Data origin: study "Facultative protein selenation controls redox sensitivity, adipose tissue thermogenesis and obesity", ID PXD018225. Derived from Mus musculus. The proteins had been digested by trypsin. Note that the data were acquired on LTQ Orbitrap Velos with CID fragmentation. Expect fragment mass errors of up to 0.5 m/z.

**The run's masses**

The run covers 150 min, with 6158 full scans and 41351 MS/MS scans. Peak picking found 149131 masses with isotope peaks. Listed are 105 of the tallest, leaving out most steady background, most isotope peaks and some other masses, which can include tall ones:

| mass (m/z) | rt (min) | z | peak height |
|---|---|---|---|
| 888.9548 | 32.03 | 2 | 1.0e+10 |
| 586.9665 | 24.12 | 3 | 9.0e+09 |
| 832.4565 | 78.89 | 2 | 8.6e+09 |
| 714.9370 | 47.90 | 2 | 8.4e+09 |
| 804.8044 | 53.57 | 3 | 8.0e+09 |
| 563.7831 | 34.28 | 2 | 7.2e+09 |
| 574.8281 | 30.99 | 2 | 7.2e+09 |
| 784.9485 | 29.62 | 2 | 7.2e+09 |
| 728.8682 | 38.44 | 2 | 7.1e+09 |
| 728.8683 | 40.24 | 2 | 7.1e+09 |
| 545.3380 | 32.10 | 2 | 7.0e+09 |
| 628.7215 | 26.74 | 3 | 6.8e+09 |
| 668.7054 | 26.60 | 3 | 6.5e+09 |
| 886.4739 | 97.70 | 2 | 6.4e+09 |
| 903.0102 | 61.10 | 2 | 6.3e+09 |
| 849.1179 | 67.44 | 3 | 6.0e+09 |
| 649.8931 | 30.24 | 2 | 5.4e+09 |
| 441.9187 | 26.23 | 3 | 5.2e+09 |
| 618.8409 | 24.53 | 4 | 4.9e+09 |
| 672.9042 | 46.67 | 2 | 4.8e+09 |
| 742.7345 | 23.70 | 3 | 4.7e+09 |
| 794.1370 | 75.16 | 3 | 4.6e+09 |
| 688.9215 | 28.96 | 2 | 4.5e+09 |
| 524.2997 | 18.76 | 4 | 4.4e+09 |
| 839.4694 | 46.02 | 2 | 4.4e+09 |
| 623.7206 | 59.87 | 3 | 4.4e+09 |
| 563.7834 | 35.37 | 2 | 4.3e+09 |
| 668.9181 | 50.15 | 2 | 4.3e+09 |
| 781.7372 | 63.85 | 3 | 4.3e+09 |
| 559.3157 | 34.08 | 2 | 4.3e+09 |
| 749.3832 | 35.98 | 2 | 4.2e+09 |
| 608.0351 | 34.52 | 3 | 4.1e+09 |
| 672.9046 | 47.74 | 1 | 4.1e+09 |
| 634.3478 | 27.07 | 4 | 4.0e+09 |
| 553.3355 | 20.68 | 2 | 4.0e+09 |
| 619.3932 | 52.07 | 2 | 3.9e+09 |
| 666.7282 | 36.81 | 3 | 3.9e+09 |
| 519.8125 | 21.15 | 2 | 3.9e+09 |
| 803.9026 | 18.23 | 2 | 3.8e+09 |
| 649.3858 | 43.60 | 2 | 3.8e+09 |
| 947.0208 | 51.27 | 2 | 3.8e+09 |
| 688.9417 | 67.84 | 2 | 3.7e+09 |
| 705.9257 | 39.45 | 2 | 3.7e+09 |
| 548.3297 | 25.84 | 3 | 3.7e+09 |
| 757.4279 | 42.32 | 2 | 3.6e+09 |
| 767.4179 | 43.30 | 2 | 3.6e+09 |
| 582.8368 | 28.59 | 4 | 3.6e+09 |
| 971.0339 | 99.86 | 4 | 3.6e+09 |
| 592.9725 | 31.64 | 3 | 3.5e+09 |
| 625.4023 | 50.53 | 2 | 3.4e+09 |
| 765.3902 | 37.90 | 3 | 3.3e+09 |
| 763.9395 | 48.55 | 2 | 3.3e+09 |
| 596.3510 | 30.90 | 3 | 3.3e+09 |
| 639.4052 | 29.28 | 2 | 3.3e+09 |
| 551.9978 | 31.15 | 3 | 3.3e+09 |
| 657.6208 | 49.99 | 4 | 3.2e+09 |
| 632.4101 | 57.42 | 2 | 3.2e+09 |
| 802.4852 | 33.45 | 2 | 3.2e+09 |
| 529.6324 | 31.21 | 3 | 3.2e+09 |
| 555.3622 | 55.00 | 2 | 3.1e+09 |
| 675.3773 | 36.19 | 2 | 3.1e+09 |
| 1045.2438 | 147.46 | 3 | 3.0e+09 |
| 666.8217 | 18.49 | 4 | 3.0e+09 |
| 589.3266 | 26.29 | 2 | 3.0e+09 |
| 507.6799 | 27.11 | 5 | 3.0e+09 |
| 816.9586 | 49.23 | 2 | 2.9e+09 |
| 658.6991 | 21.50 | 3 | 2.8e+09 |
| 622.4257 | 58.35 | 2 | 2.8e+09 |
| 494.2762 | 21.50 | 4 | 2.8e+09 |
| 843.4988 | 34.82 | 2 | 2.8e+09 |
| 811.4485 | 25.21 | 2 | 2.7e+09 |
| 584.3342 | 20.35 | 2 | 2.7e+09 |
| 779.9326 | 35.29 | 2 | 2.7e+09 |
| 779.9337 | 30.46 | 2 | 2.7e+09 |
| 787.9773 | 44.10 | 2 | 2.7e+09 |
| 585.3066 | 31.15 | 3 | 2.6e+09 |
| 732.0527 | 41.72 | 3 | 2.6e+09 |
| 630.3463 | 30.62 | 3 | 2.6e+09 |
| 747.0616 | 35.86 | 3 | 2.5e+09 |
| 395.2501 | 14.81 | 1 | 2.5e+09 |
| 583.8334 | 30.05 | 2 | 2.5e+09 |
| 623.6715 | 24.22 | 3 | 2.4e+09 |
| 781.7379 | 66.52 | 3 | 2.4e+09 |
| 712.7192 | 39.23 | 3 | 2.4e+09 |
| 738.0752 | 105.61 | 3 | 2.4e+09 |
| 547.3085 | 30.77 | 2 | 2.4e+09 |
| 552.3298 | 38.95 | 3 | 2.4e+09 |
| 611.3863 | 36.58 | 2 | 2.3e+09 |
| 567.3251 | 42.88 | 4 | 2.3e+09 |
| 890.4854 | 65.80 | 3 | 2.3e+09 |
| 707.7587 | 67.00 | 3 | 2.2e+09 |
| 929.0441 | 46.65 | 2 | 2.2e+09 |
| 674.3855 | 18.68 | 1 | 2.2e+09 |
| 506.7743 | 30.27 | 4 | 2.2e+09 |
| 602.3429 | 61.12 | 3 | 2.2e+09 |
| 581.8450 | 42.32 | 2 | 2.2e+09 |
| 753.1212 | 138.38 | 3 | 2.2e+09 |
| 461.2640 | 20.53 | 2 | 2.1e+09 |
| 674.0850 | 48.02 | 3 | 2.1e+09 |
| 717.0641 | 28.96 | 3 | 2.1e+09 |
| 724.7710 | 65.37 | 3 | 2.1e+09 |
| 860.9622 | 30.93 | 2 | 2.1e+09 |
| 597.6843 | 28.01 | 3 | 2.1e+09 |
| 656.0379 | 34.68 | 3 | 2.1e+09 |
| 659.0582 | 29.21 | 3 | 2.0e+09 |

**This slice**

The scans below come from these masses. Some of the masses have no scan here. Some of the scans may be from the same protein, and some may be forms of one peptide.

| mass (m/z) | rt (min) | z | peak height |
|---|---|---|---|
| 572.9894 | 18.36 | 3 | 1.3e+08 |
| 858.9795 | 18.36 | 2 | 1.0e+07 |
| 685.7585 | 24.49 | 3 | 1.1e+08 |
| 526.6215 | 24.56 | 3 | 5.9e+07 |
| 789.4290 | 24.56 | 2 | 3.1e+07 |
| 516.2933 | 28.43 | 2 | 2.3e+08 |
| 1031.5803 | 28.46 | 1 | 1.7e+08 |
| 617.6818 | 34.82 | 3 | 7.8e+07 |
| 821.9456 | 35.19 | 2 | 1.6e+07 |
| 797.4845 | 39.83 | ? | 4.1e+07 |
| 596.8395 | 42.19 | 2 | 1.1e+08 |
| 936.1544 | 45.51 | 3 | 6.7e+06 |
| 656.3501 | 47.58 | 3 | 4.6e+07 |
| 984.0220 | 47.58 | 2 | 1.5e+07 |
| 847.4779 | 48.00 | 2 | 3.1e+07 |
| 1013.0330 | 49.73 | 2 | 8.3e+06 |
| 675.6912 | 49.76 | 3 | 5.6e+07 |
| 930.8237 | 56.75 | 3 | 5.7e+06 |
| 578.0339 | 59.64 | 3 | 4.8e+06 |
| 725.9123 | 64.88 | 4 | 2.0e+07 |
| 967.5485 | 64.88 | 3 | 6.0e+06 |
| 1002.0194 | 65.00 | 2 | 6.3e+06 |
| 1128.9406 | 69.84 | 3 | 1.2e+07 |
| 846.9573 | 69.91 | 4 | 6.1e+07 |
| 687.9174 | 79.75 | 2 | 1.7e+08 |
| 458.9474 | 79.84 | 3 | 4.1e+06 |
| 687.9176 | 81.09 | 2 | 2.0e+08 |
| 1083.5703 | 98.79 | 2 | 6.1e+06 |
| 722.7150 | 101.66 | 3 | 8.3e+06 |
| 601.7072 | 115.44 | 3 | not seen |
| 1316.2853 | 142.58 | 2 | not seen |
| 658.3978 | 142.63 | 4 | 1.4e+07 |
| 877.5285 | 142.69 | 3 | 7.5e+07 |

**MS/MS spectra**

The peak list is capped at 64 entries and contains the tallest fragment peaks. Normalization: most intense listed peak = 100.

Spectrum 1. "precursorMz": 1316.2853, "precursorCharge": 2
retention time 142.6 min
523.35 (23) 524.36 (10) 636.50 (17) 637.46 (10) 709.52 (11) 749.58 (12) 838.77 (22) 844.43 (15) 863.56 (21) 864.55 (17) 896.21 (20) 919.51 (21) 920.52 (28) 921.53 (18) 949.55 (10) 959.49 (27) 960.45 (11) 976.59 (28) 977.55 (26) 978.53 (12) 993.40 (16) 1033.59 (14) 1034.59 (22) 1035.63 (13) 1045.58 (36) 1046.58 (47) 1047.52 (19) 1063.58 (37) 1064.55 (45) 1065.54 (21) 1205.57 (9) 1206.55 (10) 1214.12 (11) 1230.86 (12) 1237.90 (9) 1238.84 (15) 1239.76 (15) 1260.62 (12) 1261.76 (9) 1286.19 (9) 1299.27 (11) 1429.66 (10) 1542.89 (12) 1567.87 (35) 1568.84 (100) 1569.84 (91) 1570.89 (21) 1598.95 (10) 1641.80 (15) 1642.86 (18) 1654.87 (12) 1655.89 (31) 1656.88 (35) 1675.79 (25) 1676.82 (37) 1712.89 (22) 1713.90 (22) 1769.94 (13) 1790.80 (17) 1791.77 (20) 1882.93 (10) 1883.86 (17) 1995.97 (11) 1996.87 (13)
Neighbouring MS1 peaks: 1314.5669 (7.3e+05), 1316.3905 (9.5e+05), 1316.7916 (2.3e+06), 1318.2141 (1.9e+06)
Peak assignments: 709.52 y3 +WFK(tmt), 919.51 y5 +PL, 1033.59 y6 +N, 1260.62 y8 +NL, 1567.87 y11 +PPL, 1654.87 y12 +S, 1882.93 y14 +N(deam)L, 1995.97 y15 +L, 636.50 b4, 749.58 b5 +L, 977.55 b7 +N(deam)L, 1064.55 b8 +S, 1598.95 b13, 1712.89 b14 +N, 959.49 b7-18, 1046.58 b8-18, 949.55 a7, 523.35 y2 or b3, 978.53 b7 isotope, 1065.54 b8 isotope, 1261.76 y8 isotope, 1713.90 b14 isotope, 1996.87 y15 isotope
Suggested sequence: (tmt)-VGHILN(deam)LSPPLNLNPLWFK(tmt) - likely, 65% / (tmt)-VGHILNLSPPLN(deam)LNPLWFK(tmt) - long shot, 15% / (tmt)-VGHILNLSPPLNLN(deam)PLWFK(tmt) - long shot, 5% / another sequence or form - long shot, 15%
Source protein: Hydroxysteroid dehydrogenase-like protein 2 (Hsdl2, Q2TPA8)

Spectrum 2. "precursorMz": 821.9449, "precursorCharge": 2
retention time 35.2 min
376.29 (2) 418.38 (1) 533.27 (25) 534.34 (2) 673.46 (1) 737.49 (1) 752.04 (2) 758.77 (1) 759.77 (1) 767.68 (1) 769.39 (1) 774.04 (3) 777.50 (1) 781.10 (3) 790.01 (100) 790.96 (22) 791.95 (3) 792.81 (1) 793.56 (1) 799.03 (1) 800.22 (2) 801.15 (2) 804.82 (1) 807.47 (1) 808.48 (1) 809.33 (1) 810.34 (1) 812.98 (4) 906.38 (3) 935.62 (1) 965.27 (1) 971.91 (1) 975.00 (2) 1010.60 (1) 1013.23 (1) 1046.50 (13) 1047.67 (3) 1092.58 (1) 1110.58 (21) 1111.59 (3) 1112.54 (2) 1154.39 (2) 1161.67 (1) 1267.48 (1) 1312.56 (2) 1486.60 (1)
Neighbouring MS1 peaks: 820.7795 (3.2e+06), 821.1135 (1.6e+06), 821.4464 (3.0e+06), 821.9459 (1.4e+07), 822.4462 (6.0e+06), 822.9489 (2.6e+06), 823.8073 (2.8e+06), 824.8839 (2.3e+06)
Peak assignments: 376.29 y1 +K(tmt), 1110.58 y7, 533.27 b3 +(tmt)-TSD, 906.38 b6 +PFE, 812.98 precursor-18^2+, 534.34 b3 isotope, 1111.59 y7 isotope
Suggested sequence: (tmt)-TSDPFETM(ox)LK(tmt) - near certain, 99%
Source protein: Cytochrome P450 20A1 (Cyp20a1, Q8BKE6)

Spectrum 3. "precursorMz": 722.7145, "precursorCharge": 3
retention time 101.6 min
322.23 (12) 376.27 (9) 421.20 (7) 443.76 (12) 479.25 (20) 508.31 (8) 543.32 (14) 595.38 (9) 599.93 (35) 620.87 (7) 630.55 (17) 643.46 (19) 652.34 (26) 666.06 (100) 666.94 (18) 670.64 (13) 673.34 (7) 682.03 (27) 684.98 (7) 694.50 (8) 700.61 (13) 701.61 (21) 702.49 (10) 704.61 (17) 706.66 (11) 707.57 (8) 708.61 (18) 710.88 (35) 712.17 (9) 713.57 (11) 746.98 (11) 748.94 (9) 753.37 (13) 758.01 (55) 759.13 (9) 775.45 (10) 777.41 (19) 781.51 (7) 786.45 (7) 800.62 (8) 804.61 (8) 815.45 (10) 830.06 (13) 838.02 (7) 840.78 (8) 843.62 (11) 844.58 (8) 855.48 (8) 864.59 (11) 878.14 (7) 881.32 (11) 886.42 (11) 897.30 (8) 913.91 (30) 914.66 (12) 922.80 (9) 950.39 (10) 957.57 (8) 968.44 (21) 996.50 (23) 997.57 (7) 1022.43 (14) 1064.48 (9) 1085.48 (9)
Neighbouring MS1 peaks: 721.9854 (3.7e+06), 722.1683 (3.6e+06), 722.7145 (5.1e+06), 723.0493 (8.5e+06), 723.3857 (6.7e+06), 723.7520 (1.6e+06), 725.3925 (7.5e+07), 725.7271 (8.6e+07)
Peak assignments: 322.23 y2 +FR, 421.20 y3 +V, 508.31 y4 +S, 595.38 y5 +S, 652.34 y6 +G, 753.37 y7 +T, 881.32 y8 +Q, 968.44 y9 +S, 815.45 b4, 886.42 b5 +A, 957.57 b6 +A, 1085.48 b7 +Q, 599.93 b8^2+ +L, 643.46 b9^2+ +S, 758.01 b11^2+ +QT, 786.45 b12^2+ +G, 830.06 b13^2+ +S, 996.50 b16^2+ +SVF
Suggested sequence: (tmt)-C(nem)PFLAAQLSQTGSSVFR - near certain, 99%
Source protein: 5-aminolevulinate synthase, non-specific, mitochondrial (Alas1, Q8VC19)

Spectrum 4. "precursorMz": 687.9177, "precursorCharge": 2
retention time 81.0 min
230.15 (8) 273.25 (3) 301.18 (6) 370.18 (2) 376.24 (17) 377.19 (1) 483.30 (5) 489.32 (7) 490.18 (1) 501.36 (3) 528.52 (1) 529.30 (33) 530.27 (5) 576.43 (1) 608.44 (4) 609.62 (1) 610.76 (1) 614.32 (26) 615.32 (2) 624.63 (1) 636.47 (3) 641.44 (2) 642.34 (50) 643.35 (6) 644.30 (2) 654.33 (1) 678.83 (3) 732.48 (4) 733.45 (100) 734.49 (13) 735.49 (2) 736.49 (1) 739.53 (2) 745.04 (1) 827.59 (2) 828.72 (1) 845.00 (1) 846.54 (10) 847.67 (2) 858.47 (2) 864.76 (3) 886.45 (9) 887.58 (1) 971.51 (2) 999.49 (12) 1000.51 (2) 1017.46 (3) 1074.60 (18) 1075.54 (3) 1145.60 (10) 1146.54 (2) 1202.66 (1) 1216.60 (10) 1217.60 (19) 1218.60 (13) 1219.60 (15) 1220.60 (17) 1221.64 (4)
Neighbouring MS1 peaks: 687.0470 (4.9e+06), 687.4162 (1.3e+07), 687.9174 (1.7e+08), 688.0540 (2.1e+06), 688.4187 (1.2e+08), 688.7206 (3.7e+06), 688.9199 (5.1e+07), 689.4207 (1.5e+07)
Peak assignments: 376.24 y1 +K(tmt), 489.32 y2 +L, 636.47 y3 +F, 733.45 y4 +P, 846.54 y5 +I, 1074.60 y6 +C(nem), 301.18 b1 +(tmt)-A, 529.30 b2 +C(nem), 642.34 b3 +I, 739.53 b4 +P, 886.45 b5 +F, 999.49 b6 +L, 273.25 a1, 501.36 a2, 614.32 a3, 858.47 a5, 971.51 a6, 678.83 precursor-18^2+, 377.19 y1 isotope, 490.18 y2 isotope, 530.27 b2 isotope, 643.35 b3 isotope, 734.49 y4 isotope, 847.67 y5 isotope, 887.58 b5 isotope, 1000.51 b6 isotope, 1075.54 y6 isotope
Suggested sequence: (tmt)-AC(nem)IPFLK(tmt) - near certain, 99%
Source protein: Hydroxysteroid dehydrogenase-like protein 2 (Hsdl2, Q2TPA8)

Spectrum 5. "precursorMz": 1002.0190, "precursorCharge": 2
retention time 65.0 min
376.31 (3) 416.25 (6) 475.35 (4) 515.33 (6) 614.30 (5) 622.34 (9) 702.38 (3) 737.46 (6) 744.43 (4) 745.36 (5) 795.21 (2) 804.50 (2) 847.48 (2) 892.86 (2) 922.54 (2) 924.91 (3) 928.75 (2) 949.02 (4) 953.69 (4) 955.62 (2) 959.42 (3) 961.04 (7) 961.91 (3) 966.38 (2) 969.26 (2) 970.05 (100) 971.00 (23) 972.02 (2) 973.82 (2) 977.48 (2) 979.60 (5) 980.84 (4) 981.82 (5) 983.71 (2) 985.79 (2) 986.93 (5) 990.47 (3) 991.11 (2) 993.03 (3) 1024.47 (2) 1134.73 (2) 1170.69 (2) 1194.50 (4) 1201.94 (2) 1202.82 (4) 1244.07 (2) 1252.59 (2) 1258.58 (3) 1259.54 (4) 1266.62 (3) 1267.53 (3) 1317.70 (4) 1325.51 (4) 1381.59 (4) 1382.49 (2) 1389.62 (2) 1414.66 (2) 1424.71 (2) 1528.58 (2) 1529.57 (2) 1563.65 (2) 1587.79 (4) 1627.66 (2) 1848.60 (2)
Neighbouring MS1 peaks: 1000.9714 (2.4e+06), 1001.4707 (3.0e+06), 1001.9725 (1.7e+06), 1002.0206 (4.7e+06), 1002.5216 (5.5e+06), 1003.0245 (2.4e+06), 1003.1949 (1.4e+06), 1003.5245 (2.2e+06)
Peak assignments: 376.31 y1 +K(tmt), 475.35 y2 +V, 622.34 y3 +F, 737.46 y4 +D, 953.69 y6 +TD, 1258.58 y9 +SM(ox)A, 1389.62 y10 +M, 1587.79 y12 +VV, 416.25 b2 +(tmt)-AD, 515.33 b3 +V, 614.30 b4 +V, 745.36 b5 +M, 979.60 b7 +SM(ox), 1266.62 b10 +ATD, 1381.59 b11 +D, 804.50 a6, 993.03 precursor-18^2+, 1267.53 b10 isotope, 1382.49 b11 isotope
Suggested sequence: (tmt)-ADVVMSM(ox)ATDDFVK(tmt) - near certain, 98%
Source protein: Hydroxysteroid dehydrogenase-like protein 2 (Hsdl2, Q2TPA8)

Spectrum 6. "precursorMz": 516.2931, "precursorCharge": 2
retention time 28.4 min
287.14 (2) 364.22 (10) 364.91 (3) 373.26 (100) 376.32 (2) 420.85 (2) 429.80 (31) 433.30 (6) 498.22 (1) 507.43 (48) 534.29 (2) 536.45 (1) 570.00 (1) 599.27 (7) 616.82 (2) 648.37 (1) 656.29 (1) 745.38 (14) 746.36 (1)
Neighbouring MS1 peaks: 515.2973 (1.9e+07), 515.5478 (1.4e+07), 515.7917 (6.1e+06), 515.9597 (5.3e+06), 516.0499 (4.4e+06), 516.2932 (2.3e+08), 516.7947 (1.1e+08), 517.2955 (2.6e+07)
Peak assignments: 433.30 y2 +GK(tmt), 534.29 y3 +T, 745.38 y5 +PN, 373.26 y5^2+, 429.80 y6^2+ +L, 287.14 b2 +(ac)-ML, 498.22 b4 +PN, 599.27 b5 +T, 656.29 b6 +G, 364.22 y5-18^2+, 507.43 precursor-18^2+, 746.36 y5 isotope
Suggested sequence: (ac)-MLPNTGK(tmt) - near certain, 99%
Source protein: Hydroxysteroid dehydrogenase-like protein 2 (Hsdl2, Q2TPA8)

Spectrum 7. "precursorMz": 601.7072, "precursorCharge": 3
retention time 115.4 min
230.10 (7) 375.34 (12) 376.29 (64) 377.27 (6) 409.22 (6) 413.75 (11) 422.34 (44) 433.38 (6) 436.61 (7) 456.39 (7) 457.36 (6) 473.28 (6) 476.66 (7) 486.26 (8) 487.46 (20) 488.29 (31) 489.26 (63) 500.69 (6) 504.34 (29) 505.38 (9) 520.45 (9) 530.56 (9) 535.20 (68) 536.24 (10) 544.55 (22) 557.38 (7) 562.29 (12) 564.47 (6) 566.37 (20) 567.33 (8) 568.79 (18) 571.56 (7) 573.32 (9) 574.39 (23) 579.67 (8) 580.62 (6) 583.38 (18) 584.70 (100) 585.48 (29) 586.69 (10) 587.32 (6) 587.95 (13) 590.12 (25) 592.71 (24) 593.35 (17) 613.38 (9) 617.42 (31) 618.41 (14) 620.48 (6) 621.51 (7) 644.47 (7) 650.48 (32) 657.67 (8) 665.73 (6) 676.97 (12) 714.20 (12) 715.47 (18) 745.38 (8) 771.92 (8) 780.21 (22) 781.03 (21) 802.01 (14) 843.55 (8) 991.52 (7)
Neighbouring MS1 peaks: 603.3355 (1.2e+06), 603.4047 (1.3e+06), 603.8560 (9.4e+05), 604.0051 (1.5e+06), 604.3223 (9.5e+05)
Peak assignments: 376.29 y1 +K(tmt), 504.34 y2 +Q, 617.42 y3 +L, 573.32 y8^2+, 544.55 b8^2+, 650.48 b10^2+ +VL, 486.26 y2-18, 564.47 y8-18^2+, 535.20 b8-18^2+, 584.70 b9-18^2+, 377.27 y1 isotope, 505.38 y2 isotope, 618.41 y3 isotope
Suggested sequence: (tmt)-SVLETIQSVLQK(tmt) - very likely, 90%
Source protein: Aquaporin-7 (Aqp7, O54794)

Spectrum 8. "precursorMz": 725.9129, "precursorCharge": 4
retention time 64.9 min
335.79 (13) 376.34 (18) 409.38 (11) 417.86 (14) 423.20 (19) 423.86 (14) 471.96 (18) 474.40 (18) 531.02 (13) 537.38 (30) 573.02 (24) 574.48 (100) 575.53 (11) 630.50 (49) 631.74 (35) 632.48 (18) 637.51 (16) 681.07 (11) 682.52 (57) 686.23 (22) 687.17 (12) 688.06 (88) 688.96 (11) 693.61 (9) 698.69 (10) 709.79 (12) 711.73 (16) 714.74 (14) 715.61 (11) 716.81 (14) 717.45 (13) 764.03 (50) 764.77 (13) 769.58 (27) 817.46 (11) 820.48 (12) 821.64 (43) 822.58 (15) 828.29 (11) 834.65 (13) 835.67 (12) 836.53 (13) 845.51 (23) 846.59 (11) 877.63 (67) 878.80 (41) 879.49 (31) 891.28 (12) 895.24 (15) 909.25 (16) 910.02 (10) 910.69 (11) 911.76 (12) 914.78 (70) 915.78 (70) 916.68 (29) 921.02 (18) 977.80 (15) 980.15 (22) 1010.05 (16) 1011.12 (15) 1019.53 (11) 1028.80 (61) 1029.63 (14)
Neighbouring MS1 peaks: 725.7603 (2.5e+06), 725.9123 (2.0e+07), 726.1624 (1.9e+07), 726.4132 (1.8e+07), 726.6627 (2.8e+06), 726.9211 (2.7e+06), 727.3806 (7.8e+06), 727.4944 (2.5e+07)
Peak assignments: 376.34 y1 +K(tmt), 834.65 y3 +TK(tmt), 574.48 y6^2+ +SLI, 682.52 y8^2+ +TD, 764.03 y9^2+ +Y, 821.64 y10^2+ +D, 914.78 y12^2+ +AD, 980.15 y13^2+ +M, 1028.80 y14^2+ +P, 845.51 b5, 471.96 b6^2+ +P, 537.38 b7^2+ +M, 573.02 b8^2+ +A, 630.50 b9^2+ +D, 688.06 b10^2+ +D, 769.58 b11^2+ +Y, 877.63 b13^2+ +TD, 921.02 b14^2+ +S, 977.80 b15^2+ +L, 846.59 b5 isotope
Suggested sequence: (tmt)-RAQIFPMADDYTDSLITK(tmt)K(tmt) - near certain, 99%
Source protein: 5-aminolevulinate synthase, non-specific, mitochondrial (Alas1, Q8VC19)

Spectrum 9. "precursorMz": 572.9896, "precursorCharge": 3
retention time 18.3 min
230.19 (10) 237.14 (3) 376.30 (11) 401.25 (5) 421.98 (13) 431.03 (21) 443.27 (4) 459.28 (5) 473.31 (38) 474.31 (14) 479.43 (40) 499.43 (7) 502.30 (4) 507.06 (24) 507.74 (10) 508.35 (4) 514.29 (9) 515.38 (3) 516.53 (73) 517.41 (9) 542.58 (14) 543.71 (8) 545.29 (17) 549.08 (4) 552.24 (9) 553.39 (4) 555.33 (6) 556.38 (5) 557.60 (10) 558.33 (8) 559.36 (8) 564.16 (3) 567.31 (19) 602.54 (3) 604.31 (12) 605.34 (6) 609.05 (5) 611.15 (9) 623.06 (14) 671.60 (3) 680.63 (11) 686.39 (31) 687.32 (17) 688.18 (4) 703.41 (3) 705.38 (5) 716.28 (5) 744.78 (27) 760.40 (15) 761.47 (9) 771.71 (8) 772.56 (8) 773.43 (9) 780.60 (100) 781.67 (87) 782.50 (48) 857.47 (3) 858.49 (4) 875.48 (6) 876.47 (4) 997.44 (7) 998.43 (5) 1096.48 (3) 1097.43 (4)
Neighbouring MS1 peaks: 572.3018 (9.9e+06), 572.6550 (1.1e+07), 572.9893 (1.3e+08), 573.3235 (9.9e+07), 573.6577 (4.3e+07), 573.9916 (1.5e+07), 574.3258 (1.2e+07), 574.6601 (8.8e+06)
Peak assignments: 376.30 y1 +K(tmt), 473.31 y2 +P, 237.14 y2^2+, 604.31 y3 +M, 703.41 y4 +V, 760.40 y5 +G, 875.48 y6 +D, 516.53 y7^2+ +R, 602.54 y9^2+ +GD, 401.25 b3 +(tmt)-GGG, 514.29 b4 +I, 686.39 b6 +GD, 421.98 b7^2+ +R, 479.43 b8^2+ +D, 557.60 b10^2+ +GV, 623.06 b11^2+ +M, 857.47 y6-18, 858.49 y6-17, 997.44 b9-17, 567.31 precursor-18^3+, 474.31 y2 isotope, 515.38 b4 isotope, 605.34 y3 isotope, 761.47 y5 isotope, 876.47 y6 isotope, 998.43 b9-17 isotope
Suggested sequence: (tmt)-GGGIGDRDGVMPK(tmt) - near certain, 99%
Source protein: 5-aminolevulinate synthase, non-specific, mitochondrial (Alas1, Q8VC19)

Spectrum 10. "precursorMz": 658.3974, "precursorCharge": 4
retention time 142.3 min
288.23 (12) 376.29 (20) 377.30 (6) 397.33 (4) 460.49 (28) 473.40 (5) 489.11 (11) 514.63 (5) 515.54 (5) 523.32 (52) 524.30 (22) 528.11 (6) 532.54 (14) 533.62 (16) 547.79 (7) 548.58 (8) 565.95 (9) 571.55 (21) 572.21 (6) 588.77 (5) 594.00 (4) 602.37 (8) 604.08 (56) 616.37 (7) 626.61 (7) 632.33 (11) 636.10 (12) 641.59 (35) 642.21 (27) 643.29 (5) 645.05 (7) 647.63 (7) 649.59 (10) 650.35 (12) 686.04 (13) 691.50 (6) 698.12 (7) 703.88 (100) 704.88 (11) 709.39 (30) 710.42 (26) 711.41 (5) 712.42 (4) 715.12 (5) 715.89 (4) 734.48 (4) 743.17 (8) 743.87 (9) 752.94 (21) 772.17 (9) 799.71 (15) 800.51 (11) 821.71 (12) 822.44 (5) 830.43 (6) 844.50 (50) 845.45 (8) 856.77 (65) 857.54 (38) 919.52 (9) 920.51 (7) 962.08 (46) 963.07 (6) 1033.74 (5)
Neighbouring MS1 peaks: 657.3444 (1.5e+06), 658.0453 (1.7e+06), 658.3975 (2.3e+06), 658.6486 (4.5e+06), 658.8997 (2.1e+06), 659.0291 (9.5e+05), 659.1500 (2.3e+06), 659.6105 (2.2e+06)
Peak assignments: 376.29 y1 +K(tmt), 709.39 y3 +WF, 822.44 y4 +L, 919.52 y5 +P, 460.49 y5^2+, 489.11 b7^2+, 532.54 b8^2+ +S, 686.04 b11^2+ +PPL, 799.71 b13^2+ +NL, 856.77 b14^2+ +N, 523.32 y2 or b3, 377.30 y1 isotope
Suggested sequence: (tmt)-VGHILNLSPPLNLNPLWFK(tmt) - near certain, 99%
Source protein: Hydroxysteroid dehydrogenase-like protein 2 (Hsdl2, Q2TPA8)

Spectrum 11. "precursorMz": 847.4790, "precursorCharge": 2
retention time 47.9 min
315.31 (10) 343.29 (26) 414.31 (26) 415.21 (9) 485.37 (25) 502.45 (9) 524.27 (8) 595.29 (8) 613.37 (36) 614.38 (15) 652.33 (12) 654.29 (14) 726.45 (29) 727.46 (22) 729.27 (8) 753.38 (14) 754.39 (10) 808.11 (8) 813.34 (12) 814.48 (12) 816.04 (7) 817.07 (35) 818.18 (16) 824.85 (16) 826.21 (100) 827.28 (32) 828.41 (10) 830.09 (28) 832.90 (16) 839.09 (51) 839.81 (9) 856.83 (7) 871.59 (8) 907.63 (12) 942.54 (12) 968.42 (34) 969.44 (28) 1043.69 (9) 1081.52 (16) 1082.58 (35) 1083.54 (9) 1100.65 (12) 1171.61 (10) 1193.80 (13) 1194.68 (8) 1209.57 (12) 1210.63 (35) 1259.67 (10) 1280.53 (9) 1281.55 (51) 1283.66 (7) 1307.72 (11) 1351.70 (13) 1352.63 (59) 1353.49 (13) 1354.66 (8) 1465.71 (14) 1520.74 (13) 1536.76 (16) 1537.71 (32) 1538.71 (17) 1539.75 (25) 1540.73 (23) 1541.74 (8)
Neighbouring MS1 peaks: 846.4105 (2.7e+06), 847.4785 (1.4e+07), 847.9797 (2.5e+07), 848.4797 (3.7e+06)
Relative to scan 3, the neutral mass is about 472.18 Da lighter. Shared peaks include that scan's y5, y6, y7 and y9. Moved by the same mass: scan 3's b4 to 343.29 (b1 here), b5 to 414.31 (b2 here), b6 to 485.37 (b3 here), b7 to 613.37 (b4 here).
Peak assignments: 595.29 y5, 652.33 y6 +G, 753.38 y7 +T, 968.42 y9 +SQ, 1081.52 y10 +L, 1209.57 y11 +Q, 1280.53 y12 +A, 1351.70 y13 +A, 343.29 b1 +(tmt)-L, 414.31 b2 +A, 485.37 b3 +A, 613.37 b4 +Q, 726.45 b5 +L, 813.34 b6 +S, 1082.58 b9-17, 315.31 a1, 415.21 b2 isotope, 614.38 b4 isotope, 1083.54 b9-17 isotope
Suggested sequence: (tmt)-LAAQLSQTGSSVFR - near certain, 99%
Source protein: 5-aminolevulinate synthase, non-specific, mitochondrial (Alas1, Q8VC19)

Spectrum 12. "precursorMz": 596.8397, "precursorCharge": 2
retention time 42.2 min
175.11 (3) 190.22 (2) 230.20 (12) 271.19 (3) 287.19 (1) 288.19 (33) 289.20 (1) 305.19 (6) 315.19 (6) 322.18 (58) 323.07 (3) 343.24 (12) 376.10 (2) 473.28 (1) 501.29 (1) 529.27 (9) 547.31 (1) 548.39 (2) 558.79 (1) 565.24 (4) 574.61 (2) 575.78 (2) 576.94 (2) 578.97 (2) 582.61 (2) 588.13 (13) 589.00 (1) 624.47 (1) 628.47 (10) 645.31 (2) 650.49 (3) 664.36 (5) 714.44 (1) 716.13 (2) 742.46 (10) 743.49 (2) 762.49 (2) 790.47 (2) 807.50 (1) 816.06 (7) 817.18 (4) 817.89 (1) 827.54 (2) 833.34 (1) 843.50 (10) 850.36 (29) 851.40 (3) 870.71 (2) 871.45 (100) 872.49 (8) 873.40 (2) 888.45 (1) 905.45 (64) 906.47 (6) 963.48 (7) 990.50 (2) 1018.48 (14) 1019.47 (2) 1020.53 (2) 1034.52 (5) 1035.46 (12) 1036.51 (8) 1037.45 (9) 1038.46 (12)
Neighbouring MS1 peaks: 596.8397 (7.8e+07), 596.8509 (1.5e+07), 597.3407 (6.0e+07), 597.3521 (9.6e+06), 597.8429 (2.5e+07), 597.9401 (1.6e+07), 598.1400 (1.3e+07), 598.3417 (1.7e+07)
Peak assignments: 175.11 y1 +R, 322.18 y2 +F, 565.24 y4 +NE, 664.36 y5 +V, 850.36 y6 +W, 343.24 b1 +(tmt)-I, 529.27 b2 +W, 628.47 b3 +V, 742.46 b4 +N, 871.45 b5 +E, 1018.48 b6 +F, 305.19 y2-17, 315.19 a1, 843.50 a5, 990.50 a6, 588.13 precursor-18^2+, 743.49 b4 isotope, 851.40 y6 isotope, 872.49 b5 isotope, 1019.47 b6 isotope
Suggested sequence: (tmt)-IWVNEFR - near certain, 99%
Source protein: Phospholipid-transporting ATPase ABCA1 (Abca1, P41233)

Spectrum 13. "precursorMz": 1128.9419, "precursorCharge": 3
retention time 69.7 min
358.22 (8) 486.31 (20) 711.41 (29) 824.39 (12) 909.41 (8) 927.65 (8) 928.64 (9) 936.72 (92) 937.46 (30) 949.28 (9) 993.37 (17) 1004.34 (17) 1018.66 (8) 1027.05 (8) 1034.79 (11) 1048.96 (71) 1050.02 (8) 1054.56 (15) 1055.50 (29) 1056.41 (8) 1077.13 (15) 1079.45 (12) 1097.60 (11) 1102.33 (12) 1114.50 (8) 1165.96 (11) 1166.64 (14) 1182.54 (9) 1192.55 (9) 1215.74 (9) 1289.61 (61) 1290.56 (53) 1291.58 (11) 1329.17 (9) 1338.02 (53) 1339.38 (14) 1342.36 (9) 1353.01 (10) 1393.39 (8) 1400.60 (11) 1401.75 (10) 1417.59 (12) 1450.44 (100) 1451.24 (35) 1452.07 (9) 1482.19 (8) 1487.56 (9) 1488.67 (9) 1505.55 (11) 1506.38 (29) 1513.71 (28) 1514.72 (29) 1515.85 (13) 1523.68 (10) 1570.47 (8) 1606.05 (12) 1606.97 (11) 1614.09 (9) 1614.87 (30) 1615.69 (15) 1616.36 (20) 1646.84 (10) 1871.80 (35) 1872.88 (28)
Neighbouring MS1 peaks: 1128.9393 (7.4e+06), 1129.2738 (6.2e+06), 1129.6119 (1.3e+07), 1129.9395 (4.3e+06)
Peak assignments: 1055.50 y9, 1192.55 y10 +H, 1289.61 y11 +P, 1646.84 y12 +K(tmt), 824.39 y12^2+, 1871.80 y14 +PQ, 936.72 y14^2+, 993.37 y15^2+ +L, 1102.33 y17^2+ +SM, 1215.74 y19^2+ +VQ, 1338.02 y21^2+ +PF, 1450.44 y23^2+ +PQ, 1514.72 y24^2+ +Q, 358.22 b1 +(tmt)-Q, 486.31 b2 +Q, 711.41 b4 +PQ, 1054.56 b7 +PFV, 1182.54 b8 +Q, 1400.60 b10 +SM, 1513.71 b11 +L, 1048.96 b14^2+ +PQK(tmt), 1097.60 b15^2+ +P, 1353.01 b20^2+, 1417.59 b21^2+ +E, 1482.19 b22^2+ +E, 1606.05 b24^2+ +TF, 937.46 b6-18, 1165.96 b16^2+ or y18^2+, 1056.41 y9 isotope, 1290.56 y11 isotope, 1872.88 y14 isotope
Suggested sequence: (tmt)-QQPQPFVQSMLPQK(tmt)PHFGAVEETFR - near certain, 99%
Source protein: Hydroxysteroid dehydrogenase-like protein 2 (Hsdl2, Q2TPA8)

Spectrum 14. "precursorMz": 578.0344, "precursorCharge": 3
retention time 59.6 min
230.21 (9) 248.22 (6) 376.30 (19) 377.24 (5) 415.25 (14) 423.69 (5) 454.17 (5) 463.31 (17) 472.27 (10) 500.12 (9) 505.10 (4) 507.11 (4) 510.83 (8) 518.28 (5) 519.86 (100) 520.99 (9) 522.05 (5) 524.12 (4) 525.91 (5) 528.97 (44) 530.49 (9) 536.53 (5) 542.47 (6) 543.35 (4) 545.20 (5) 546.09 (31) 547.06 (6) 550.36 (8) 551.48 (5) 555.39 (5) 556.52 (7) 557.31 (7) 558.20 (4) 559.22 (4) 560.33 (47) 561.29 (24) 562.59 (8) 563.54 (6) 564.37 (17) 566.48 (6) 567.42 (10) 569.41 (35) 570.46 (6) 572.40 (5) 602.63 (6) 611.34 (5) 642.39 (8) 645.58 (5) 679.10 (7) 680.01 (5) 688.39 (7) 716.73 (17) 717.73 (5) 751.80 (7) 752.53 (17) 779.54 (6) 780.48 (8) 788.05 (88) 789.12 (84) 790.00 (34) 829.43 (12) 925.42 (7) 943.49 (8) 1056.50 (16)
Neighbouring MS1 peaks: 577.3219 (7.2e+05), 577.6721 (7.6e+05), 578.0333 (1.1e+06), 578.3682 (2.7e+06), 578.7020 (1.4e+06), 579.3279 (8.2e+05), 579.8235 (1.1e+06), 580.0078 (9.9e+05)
Peak assignments: 376.30 y1 +K(tmt), 546.09 y5^2+, 602.63 y6^2+ +I, 716.73 y7^2+ +C(nem), 642.39 b3 +(tmt)-AC(nem)I, 500.12 b6^2+ +PFL, 679.10 b7^2+ +K(tmt), 377.24 y1 isotope
Suggested sequence: (tmt)-AC(nem)IPFLK(tmt)K(tmt) - very likely, 90%
Source protein: Hydroxysteroid dehydrogenase-like protein 2 (Hsdl2, Q2TPA8)

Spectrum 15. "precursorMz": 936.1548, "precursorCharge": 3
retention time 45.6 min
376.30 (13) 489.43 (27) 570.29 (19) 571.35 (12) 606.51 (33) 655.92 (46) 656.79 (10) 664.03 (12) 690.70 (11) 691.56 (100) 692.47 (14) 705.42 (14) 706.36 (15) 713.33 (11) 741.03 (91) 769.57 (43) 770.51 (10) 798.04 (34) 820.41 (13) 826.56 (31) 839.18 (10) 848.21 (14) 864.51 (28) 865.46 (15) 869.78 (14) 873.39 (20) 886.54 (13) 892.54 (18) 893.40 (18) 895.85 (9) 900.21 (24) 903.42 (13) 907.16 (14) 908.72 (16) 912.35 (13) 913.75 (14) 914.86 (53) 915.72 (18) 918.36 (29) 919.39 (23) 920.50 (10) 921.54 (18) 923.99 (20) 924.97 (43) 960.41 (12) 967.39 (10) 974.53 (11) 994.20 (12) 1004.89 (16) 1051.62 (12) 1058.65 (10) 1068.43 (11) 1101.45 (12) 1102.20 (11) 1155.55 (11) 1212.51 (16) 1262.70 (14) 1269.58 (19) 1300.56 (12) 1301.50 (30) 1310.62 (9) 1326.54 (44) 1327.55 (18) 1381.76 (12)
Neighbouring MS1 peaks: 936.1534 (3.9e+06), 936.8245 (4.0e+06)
Peak assignments: 376.30 y1 +K(tmt), 705.42 y3 +TC(nem), 820.41 y4 +D, 967.39 y5 +M(ox), 1068.43 y6 +T, 1155.55 y7 +S, 1212.51 y8 +G, 1269.58 y9 +G, 1326.54 y10 +G, 664.03 y10^2+, 713.33 y11^2+ +V, 489.43 b5^2+, 606.51 b7^2+ +AY, 1310.62 b8 +V, 655.92 b8^2+, 1381.76 b9 +A, 691.56 b9^2+, 741.03 b10^2+ +V, 769.57 b11^2+ +G, 798.04 b12^2+ +G, 826.56 b13^2+ +G, 994.20 b16^2+ +STM(ox), 1051.62 b17^2+ +D, 1327.55 y10 isotope
Suggested sequence: (tmt)-K(tmt)GAFDAYVAVGGGSTM(ox)DTC(nem)K(tmt) - near certain, 99%
Source protein: Hydroxyacid-oxoacid transhydrogenase, mitochondrial (Adhfe1, Q8R0N6)

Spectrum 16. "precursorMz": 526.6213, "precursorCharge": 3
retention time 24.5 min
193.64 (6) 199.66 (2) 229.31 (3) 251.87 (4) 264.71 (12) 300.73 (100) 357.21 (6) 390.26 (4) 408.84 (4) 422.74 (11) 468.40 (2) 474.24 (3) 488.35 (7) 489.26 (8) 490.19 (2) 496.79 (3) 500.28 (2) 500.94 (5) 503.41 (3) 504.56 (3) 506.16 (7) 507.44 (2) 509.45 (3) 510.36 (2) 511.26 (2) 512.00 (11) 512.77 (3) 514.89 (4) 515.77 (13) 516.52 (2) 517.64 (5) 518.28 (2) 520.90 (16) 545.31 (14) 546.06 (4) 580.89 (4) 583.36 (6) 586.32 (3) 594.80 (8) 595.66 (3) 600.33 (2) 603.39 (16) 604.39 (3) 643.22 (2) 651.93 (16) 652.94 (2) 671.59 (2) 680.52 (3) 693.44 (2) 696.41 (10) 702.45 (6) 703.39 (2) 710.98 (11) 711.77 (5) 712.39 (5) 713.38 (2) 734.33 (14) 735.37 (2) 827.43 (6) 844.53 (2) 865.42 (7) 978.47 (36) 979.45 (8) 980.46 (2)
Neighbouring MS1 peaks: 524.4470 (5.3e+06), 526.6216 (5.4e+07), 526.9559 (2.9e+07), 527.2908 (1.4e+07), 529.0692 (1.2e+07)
Peak assignments: 390.26 y3 +NTR, 489.26 y4 +V, 603.39 y5 +N, 734.33 y6 +M, 865.42 y7 +M, 978.47 y8 +L, 600.33 b3 +(tmt)-RVD, 300.73 b3^2+, 844.53 b5 +LM, 422.74 b5^2+, 488.35 b6^2+ +M, 545.31 b7^2+ +N, 594.80 b8^2+ +V, 651.93 b9^2+ +N, 702.45 b10^2+ +T, 583.36 b3-17, 696.41 b4-17, 520.90 precursor-18^3+, 490.19 y4 isotope, 604.39 y5 isotope, 735.37 y6 isotope, 979.45 y8 isotope
Suggested sequence: (tmt)-RVDLMMNVNTR - near certain, 99%
Source protein: Hydroxysteroid dehydrogenase-like protein 2 (Hsdl2, Q2TPA8)

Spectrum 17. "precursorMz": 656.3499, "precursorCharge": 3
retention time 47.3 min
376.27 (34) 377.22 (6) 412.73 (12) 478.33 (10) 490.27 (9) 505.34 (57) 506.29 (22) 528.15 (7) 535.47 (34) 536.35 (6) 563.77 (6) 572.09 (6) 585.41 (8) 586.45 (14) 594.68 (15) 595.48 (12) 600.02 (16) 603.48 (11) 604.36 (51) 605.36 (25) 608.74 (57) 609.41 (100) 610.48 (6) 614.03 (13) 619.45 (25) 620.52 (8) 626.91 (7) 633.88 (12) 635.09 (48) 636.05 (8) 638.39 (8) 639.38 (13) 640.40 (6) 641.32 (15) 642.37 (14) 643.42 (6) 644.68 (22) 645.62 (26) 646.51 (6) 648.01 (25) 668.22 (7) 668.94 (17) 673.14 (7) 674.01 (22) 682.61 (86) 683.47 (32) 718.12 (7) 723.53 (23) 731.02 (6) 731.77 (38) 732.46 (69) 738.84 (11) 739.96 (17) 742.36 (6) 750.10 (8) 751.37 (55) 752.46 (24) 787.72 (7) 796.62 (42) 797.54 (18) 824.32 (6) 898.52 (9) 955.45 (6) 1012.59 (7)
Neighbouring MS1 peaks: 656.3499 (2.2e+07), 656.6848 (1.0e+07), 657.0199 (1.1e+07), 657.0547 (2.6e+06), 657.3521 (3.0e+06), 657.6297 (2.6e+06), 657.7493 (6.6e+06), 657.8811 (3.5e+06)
Peak assignments: 376.27 y1 +K(tmt), 505.34 y2 +E, 604.36 y3 +V, 751.37 y4 +F, 898.52 y5 +F, 1012.59 y6 +N, 824.32 b5, 412.73 b5^2+, 955.45 b6 +M, 478.33 b6^2+, 535.47 b7^2+ +N, 608.74 b8^2+ +F, 682.61 b9^2+ +F, 731.77 b10^2+ +V, 796.62 b11^2+ +E, 586.45 y3-18, 600.02 b8-18^2+, 377.22 y1 isotope, 506.29 y2 isotope, 605.36 y3 isotope, 752.46 y4 isotope
Suggested sequence: (tmt)-HTPQMMNFFVEK(tmt) - near certain, 99%
Source protein: 5-aminolevulinate synthase, non-specific, mitochondrial (Alas1, Q8VC19)

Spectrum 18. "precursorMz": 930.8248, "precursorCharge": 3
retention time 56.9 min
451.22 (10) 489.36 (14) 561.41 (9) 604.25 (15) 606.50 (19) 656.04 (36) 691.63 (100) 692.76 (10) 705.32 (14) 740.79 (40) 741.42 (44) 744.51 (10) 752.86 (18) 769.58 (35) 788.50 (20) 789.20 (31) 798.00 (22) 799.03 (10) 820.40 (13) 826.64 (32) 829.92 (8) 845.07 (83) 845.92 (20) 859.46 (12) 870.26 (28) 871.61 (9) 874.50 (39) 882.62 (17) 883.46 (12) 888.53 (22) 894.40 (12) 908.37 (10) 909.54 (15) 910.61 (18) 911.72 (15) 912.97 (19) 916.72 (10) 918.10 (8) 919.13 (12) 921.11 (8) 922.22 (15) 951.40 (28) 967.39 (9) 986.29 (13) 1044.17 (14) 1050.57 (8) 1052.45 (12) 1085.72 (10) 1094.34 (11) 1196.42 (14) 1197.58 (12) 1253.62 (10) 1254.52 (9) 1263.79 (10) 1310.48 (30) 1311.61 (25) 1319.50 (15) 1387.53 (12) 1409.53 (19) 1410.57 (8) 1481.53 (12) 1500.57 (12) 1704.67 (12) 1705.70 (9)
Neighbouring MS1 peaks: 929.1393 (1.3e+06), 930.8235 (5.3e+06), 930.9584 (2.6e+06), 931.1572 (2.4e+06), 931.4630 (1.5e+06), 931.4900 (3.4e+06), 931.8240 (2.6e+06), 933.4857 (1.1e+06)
Against scan 15, the neutral mass is about 15.99 Da lighter. The peaks in common include scan 15's b5^2+, b7^2+, b9^2+, b11^2+, b12^2+, b13^2+ and y4. Moved by the same mass, divided by the ion's charge: scan 15's b16^2+ to 986.29, y5 to 951.40, y6 to 1052.45, y8 to 1196.42, y9 to 1253.62.
Peak assignments: 604.25 y2 +C(nem)K(tmt), 820.40 y4 +DT, 951.40 y5 +M, 1052.45 y6 +T, 1196.42 y8 +GS, 1253.62 y9 +G, 1310.48 y10 +G, 1409.53 y11 +V, 489.36 b5^2+, 606.50 b7^2+ +AY, 691.63 b9^2+ +VA, 769.58 b11^2+ +VG, 798.00 b12^2+ +G, 826.64 b13^2+ +G, 870.26 b14^2+ +S, 986.29 b16^2+ +TM, 656.04 y10^2+ or b8^2+, 705.32 y3 or y11^2+, 740.79 y12^2+ or b10^2+, 1197.58 y8 isotope, 1254.52 y9 isotope, 1311.61 y10 isotope, 1410.57 y11 isotope
Suggested sequence: (tmt)-K(tmt)GAFDAYVAVGGGSTMDTC(nem)K(tmt) - near certain, 99%
Source protein: Hydroxyacid-oxoacid transhydrogenase, mitochondrial (Adhfe1, Q8R0N6)

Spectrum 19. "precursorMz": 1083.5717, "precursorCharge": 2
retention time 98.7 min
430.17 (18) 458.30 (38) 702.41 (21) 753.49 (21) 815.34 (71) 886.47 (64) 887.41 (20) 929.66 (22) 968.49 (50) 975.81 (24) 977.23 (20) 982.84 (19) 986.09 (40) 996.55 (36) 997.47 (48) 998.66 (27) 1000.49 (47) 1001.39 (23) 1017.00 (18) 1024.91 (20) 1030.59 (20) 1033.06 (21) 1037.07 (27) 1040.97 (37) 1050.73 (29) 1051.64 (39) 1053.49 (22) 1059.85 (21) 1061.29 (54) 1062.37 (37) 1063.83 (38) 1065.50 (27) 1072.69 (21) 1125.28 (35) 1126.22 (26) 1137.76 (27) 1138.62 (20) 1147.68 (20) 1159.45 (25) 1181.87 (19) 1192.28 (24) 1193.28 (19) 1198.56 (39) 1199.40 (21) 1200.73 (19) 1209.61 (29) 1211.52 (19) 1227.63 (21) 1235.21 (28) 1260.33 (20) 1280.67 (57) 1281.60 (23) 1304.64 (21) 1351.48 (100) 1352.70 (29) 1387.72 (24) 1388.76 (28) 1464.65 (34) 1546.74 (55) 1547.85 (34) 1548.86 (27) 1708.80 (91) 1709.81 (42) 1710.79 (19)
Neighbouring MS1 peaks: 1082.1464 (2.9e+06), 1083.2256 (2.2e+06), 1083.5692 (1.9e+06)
The same neutral mass as scan 3, in a different charge state, but 3 min earlier. Shared peaks include that scan's b4, b5, y7 and y9.
Peak assignments: 753.49 y7, 968.49 y9 +SQ, 1209.61 y11 +QL, 1280.67 y12 +A, 1351.48 y13 +A, 1464.65 y14 +L, 1708.80 y16 +PF, 458.30 b1 +(tmt)-C(nem), 702.41 b3 +PF, 815.34 b4 +L, 886.47 b5 +A, 1198.56 b8 +AQL, 430.17 a1, 887.41 b5 isotope, 1199.40 b8 isotope, 1281.60 y12 isotope, 1709.81 y16 isotope
Suggested sequence: (tmt)-C(nem)PFLAAQLSQTGSSVFR - very likely, 90%
Source protein: 5-aminolevulinate synthase, non-specific, mitochondrial (Alas1, Q8VC19)

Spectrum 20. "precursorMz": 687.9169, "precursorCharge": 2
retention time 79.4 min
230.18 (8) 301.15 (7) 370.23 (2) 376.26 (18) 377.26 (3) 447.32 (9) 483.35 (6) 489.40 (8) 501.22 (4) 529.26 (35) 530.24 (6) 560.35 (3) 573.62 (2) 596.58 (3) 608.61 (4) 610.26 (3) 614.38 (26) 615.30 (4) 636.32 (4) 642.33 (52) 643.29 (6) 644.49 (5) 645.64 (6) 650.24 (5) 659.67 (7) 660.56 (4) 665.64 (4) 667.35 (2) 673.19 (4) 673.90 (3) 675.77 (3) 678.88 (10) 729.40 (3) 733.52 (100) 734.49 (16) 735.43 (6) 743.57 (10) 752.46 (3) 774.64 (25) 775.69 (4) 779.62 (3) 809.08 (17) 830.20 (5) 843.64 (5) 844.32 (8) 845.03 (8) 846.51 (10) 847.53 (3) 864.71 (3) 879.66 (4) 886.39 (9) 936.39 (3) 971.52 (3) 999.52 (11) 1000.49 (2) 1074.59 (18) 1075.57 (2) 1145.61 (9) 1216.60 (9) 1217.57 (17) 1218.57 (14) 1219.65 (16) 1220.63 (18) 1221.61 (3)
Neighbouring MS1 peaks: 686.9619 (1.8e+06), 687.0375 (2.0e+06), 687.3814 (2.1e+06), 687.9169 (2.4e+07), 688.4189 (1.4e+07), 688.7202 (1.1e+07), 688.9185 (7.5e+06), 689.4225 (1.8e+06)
Same precursor as scan 4, but 2 min earlier. The peaks in common include scan 4's b5, b6, y1, y2, y3, y4, y5 and y6.
Peak assignments: 376.26 y1 +K(tmt), 489.40 y2 +L, 636.32 y3 +F, 733.52 y4 +P, 846.51 y5 +I, 1074.59 y6 +C(nem), 301.15 b1 +(tmt)-A, 529.26 b2 +C(nem), 642.33 b3 +I, 886.39 b5 +PF, 999.52 b6 +L, 501.22 a2, 614.38 a3, 971.52 a6, 678.88 precursor-18^2+, 377.26 y1 isotope, 530.24 b2 isotope, 643.29 b3 isotope, 734.49 y4 isotope, 847.53 y5 isotope, 1000.49 b6 isotope, 1075.57 y6 isotope
Suggested sequence: (tmt)-AC(nem)IPFLK(tmt) - near certain, 99%
Source protein: Hydroxysteroid dehydrogenase-like protein 2 (Hsdl2, Q2TPA8)

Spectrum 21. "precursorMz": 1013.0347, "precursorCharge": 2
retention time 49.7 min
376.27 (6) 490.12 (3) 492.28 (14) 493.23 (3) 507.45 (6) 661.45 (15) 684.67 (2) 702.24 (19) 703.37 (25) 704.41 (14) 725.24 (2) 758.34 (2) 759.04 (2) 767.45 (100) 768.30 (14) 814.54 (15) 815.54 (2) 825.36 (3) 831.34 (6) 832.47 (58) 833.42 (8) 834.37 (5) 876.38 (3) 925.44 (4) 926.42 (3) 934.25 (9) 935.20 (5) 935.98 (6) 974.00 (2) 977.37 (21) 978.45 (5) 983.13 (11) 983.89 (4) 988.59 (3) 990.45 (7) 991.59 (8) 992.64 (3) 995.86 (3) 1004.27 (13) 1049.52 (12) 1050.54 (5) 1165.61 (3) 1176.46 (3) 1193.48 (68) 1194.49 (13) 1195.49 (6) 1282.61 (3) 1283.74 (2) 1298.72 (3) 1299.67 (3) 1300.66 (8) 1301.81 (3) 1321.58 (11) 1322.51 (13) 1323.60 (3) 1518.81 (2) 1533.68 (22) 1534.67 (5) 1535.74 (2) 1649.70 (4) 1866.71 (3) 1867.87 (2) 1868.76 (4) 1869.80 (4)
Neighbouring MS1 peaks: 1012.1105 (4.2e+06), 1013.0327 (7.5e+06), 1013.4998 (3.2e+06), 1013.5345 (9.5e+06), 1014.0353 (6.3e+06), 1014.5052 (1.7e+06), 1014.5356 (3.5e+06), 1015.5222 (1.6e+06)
Peak assignments: 376.27 y1 +K(tmt), 507.45 y2 +M, 703.37 y4 +PV, 832.47 y5 +E, 1321.58 y9, 661.45 y9^2+, 1533.68 y11 +PD, 767.45 y11^2+, 492.28 b2 +(tmt)-FD, 1193.48 b8, 1322.51 b9 +E, 1518.81 b11 +PV, 1649.70 b12 +M, 490.12 y2-17, 814.54 y5-18, 990.45 b6-17, 1176.46 b8-17, 1004.27 precursor-18^2+, 493.23 b2 isotope, 833.42 y5 isotope, 1194.49 b8 isotope, 1323.60 b9 isotope, 1534.67 y11 isotope
Suggested sequence: (tmt)-FDPDRFADEPVMK(tmt) - near certain, 99%
Source protein: Cytochrome P450 20A1 (Cyp20a1, Q8BKE6)

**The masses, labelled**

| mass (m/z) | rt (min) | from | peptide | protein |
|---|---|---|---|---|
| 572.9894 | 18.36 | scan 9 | (tmt)-GGGIGDRDGVMPK(tmt) | Alas1 |
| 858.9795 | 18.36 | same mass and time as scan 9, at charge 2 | (tmt)-GGGIGDRDGVMPK(tmt) | Alas1 |
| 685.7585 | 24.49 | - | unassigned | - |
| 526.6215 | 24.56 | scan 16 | (tmt)-RVDLMMNVNTR | Hsdl2 |
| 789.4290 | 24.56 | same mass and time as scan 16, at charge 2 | (tmt)-RVDLMMNVNTR | Hsdl2 |
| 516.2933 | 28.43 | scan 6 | (ac)-MLPNTGK(tmt) | Hsdl2 |
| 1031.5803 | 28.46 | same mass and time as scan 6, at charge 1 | (ac)-MLPNTGK(tmt) | Hsdl2 |
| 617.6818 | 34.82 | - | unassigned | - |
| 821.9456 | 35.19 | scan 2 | (tmt)-TSDPFETM(ox)LK(tmt) | Cyp20a1 |
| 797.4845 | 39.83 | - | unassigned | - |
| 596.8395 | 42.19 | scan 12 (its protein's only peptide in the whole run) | (tmt)-IWVNEFR | Abca1 (rests on one peptide) |
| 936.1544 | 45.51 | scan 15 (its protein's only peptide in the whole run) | (tmt)-K(tmt)GAFDAYVAVGGGSTM(ox)DTC(nem)K(tmt) | Adhfe1 (rests on one peptide) |
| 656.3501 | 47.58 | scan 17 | (tmt)-HTPQMMNFFVEK(tmt) | Alas1 |
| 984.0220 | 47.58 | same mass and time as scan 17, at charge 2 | (tmt)-HTPQMMNFFVEK(tmt) | Alas1 |
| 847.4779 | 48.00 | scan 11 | (tmt)-LAAQLSQTGSSVFR | Alas1 |
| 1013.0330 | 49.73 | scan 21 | (tmt)-FDPDRFADEPVMK(tmt) | Cyp20a1 |
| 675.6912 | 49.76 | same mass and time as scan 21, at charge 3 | (tmt)-FDPDRFADEPVMK(tmt) | Cyp20a1 |
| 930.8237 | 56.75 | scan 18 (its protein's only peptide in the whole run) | (tmt)-K(tmt)GAFDAYVAVGGGSTMDTC(nem)K(tmt) | Adhfe1 (rests on one peptide) |
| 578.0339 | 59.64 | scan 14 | (tmt)-AC(nem)IPFLK(tmt)K(tmt) | Hsdl2 |
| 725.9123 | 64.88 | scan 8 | (tmt)-RAQIFPMADDYTDSLITK(tmt)K(tmt) | Alas1 |
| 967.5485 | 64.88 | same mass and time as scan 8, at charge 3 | (tmt)-RAQIFPMADDYTDSLITK(tmt)K(tmt) | Alas1 |
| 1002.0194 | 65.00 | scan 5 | (tmt)-ADVVMSM(ox)ATDDFVK(tmt) | Hsdl2 |
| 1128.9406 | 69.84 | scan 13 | (tmt)-QQPQPFVQSMLPQK(tmt)PHFGAVEETFR | Hsdl2 |
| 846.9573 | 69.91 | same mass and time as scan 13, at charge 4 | (tmt)-QQPQPFVQSMLPQK(tmt)PHFGAVEETFR | Hsdl2 |
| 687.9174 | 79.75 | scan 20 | (tmt)-AC(nem)IPFLK(tmt) | Hsdl2 |
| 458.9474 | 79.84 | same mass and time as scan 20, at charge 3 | (tmt)-AC(nem)IPFLK(tmt) | Hsdl2 |
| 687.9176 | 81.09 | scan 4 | (tmt)-AC(nem)IPFLK(tmt) | Hsdl2 |
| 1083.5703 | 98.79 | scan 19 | (tmt)-C(nem)PFLAAQLSQTGSSVFR | Alas1 |
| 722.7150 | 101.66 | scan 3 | (tmt)-C(nem)PFLAAQLSQTGSSVFR | Alas1 |
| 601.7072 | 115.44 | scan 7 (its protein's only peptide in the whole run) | (tmt)-SVLETIQSVLQK(tmt) | Aqp7 (rests on one peptide) |
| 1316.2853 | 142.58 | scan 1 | (tmt)-VGHILN(deam)LSPPLNLNPLWFK(tmt) (site uncertain) | Hsdl2 |
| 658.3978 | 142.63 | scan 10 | (tmt)-VGHILNLSPPLNLNPLWFK(tmt) | Hsdl2 |
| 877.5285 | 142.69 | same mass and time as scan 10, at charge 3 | (tmt)-VGHILNLSPPLNLNPLWFK(tmt) | Hsdl2 |

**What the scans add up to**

- Scans 1, 4, 5, 6, 10, 13, 14, 16 and 20: 7 peptides of Hydroxysteroid dehydrogenase-like protein 2 (Hsdl2, Q2TPA8). These scans cover residues 1-7, 117-127, 135-142, 145-163, 363-387 and 437-450 of its 490 residues.
- Scans 2 and 21: 2 peptides of Cytochrome P450 20A1 (Cyp20a1, Q8BKE6). These scans cover residues 96-105 and 384-396 of its 462 residues.
- Scans 3, 8, 9, 11, 17 and 19: 5 peptides of 5-aminolevulinate synthase, non-specific, mitochondrial (Alas1, Q8VC19). These scans cover residues 110-126, 227-245, 425-437 and 580-591 of its 642 residues.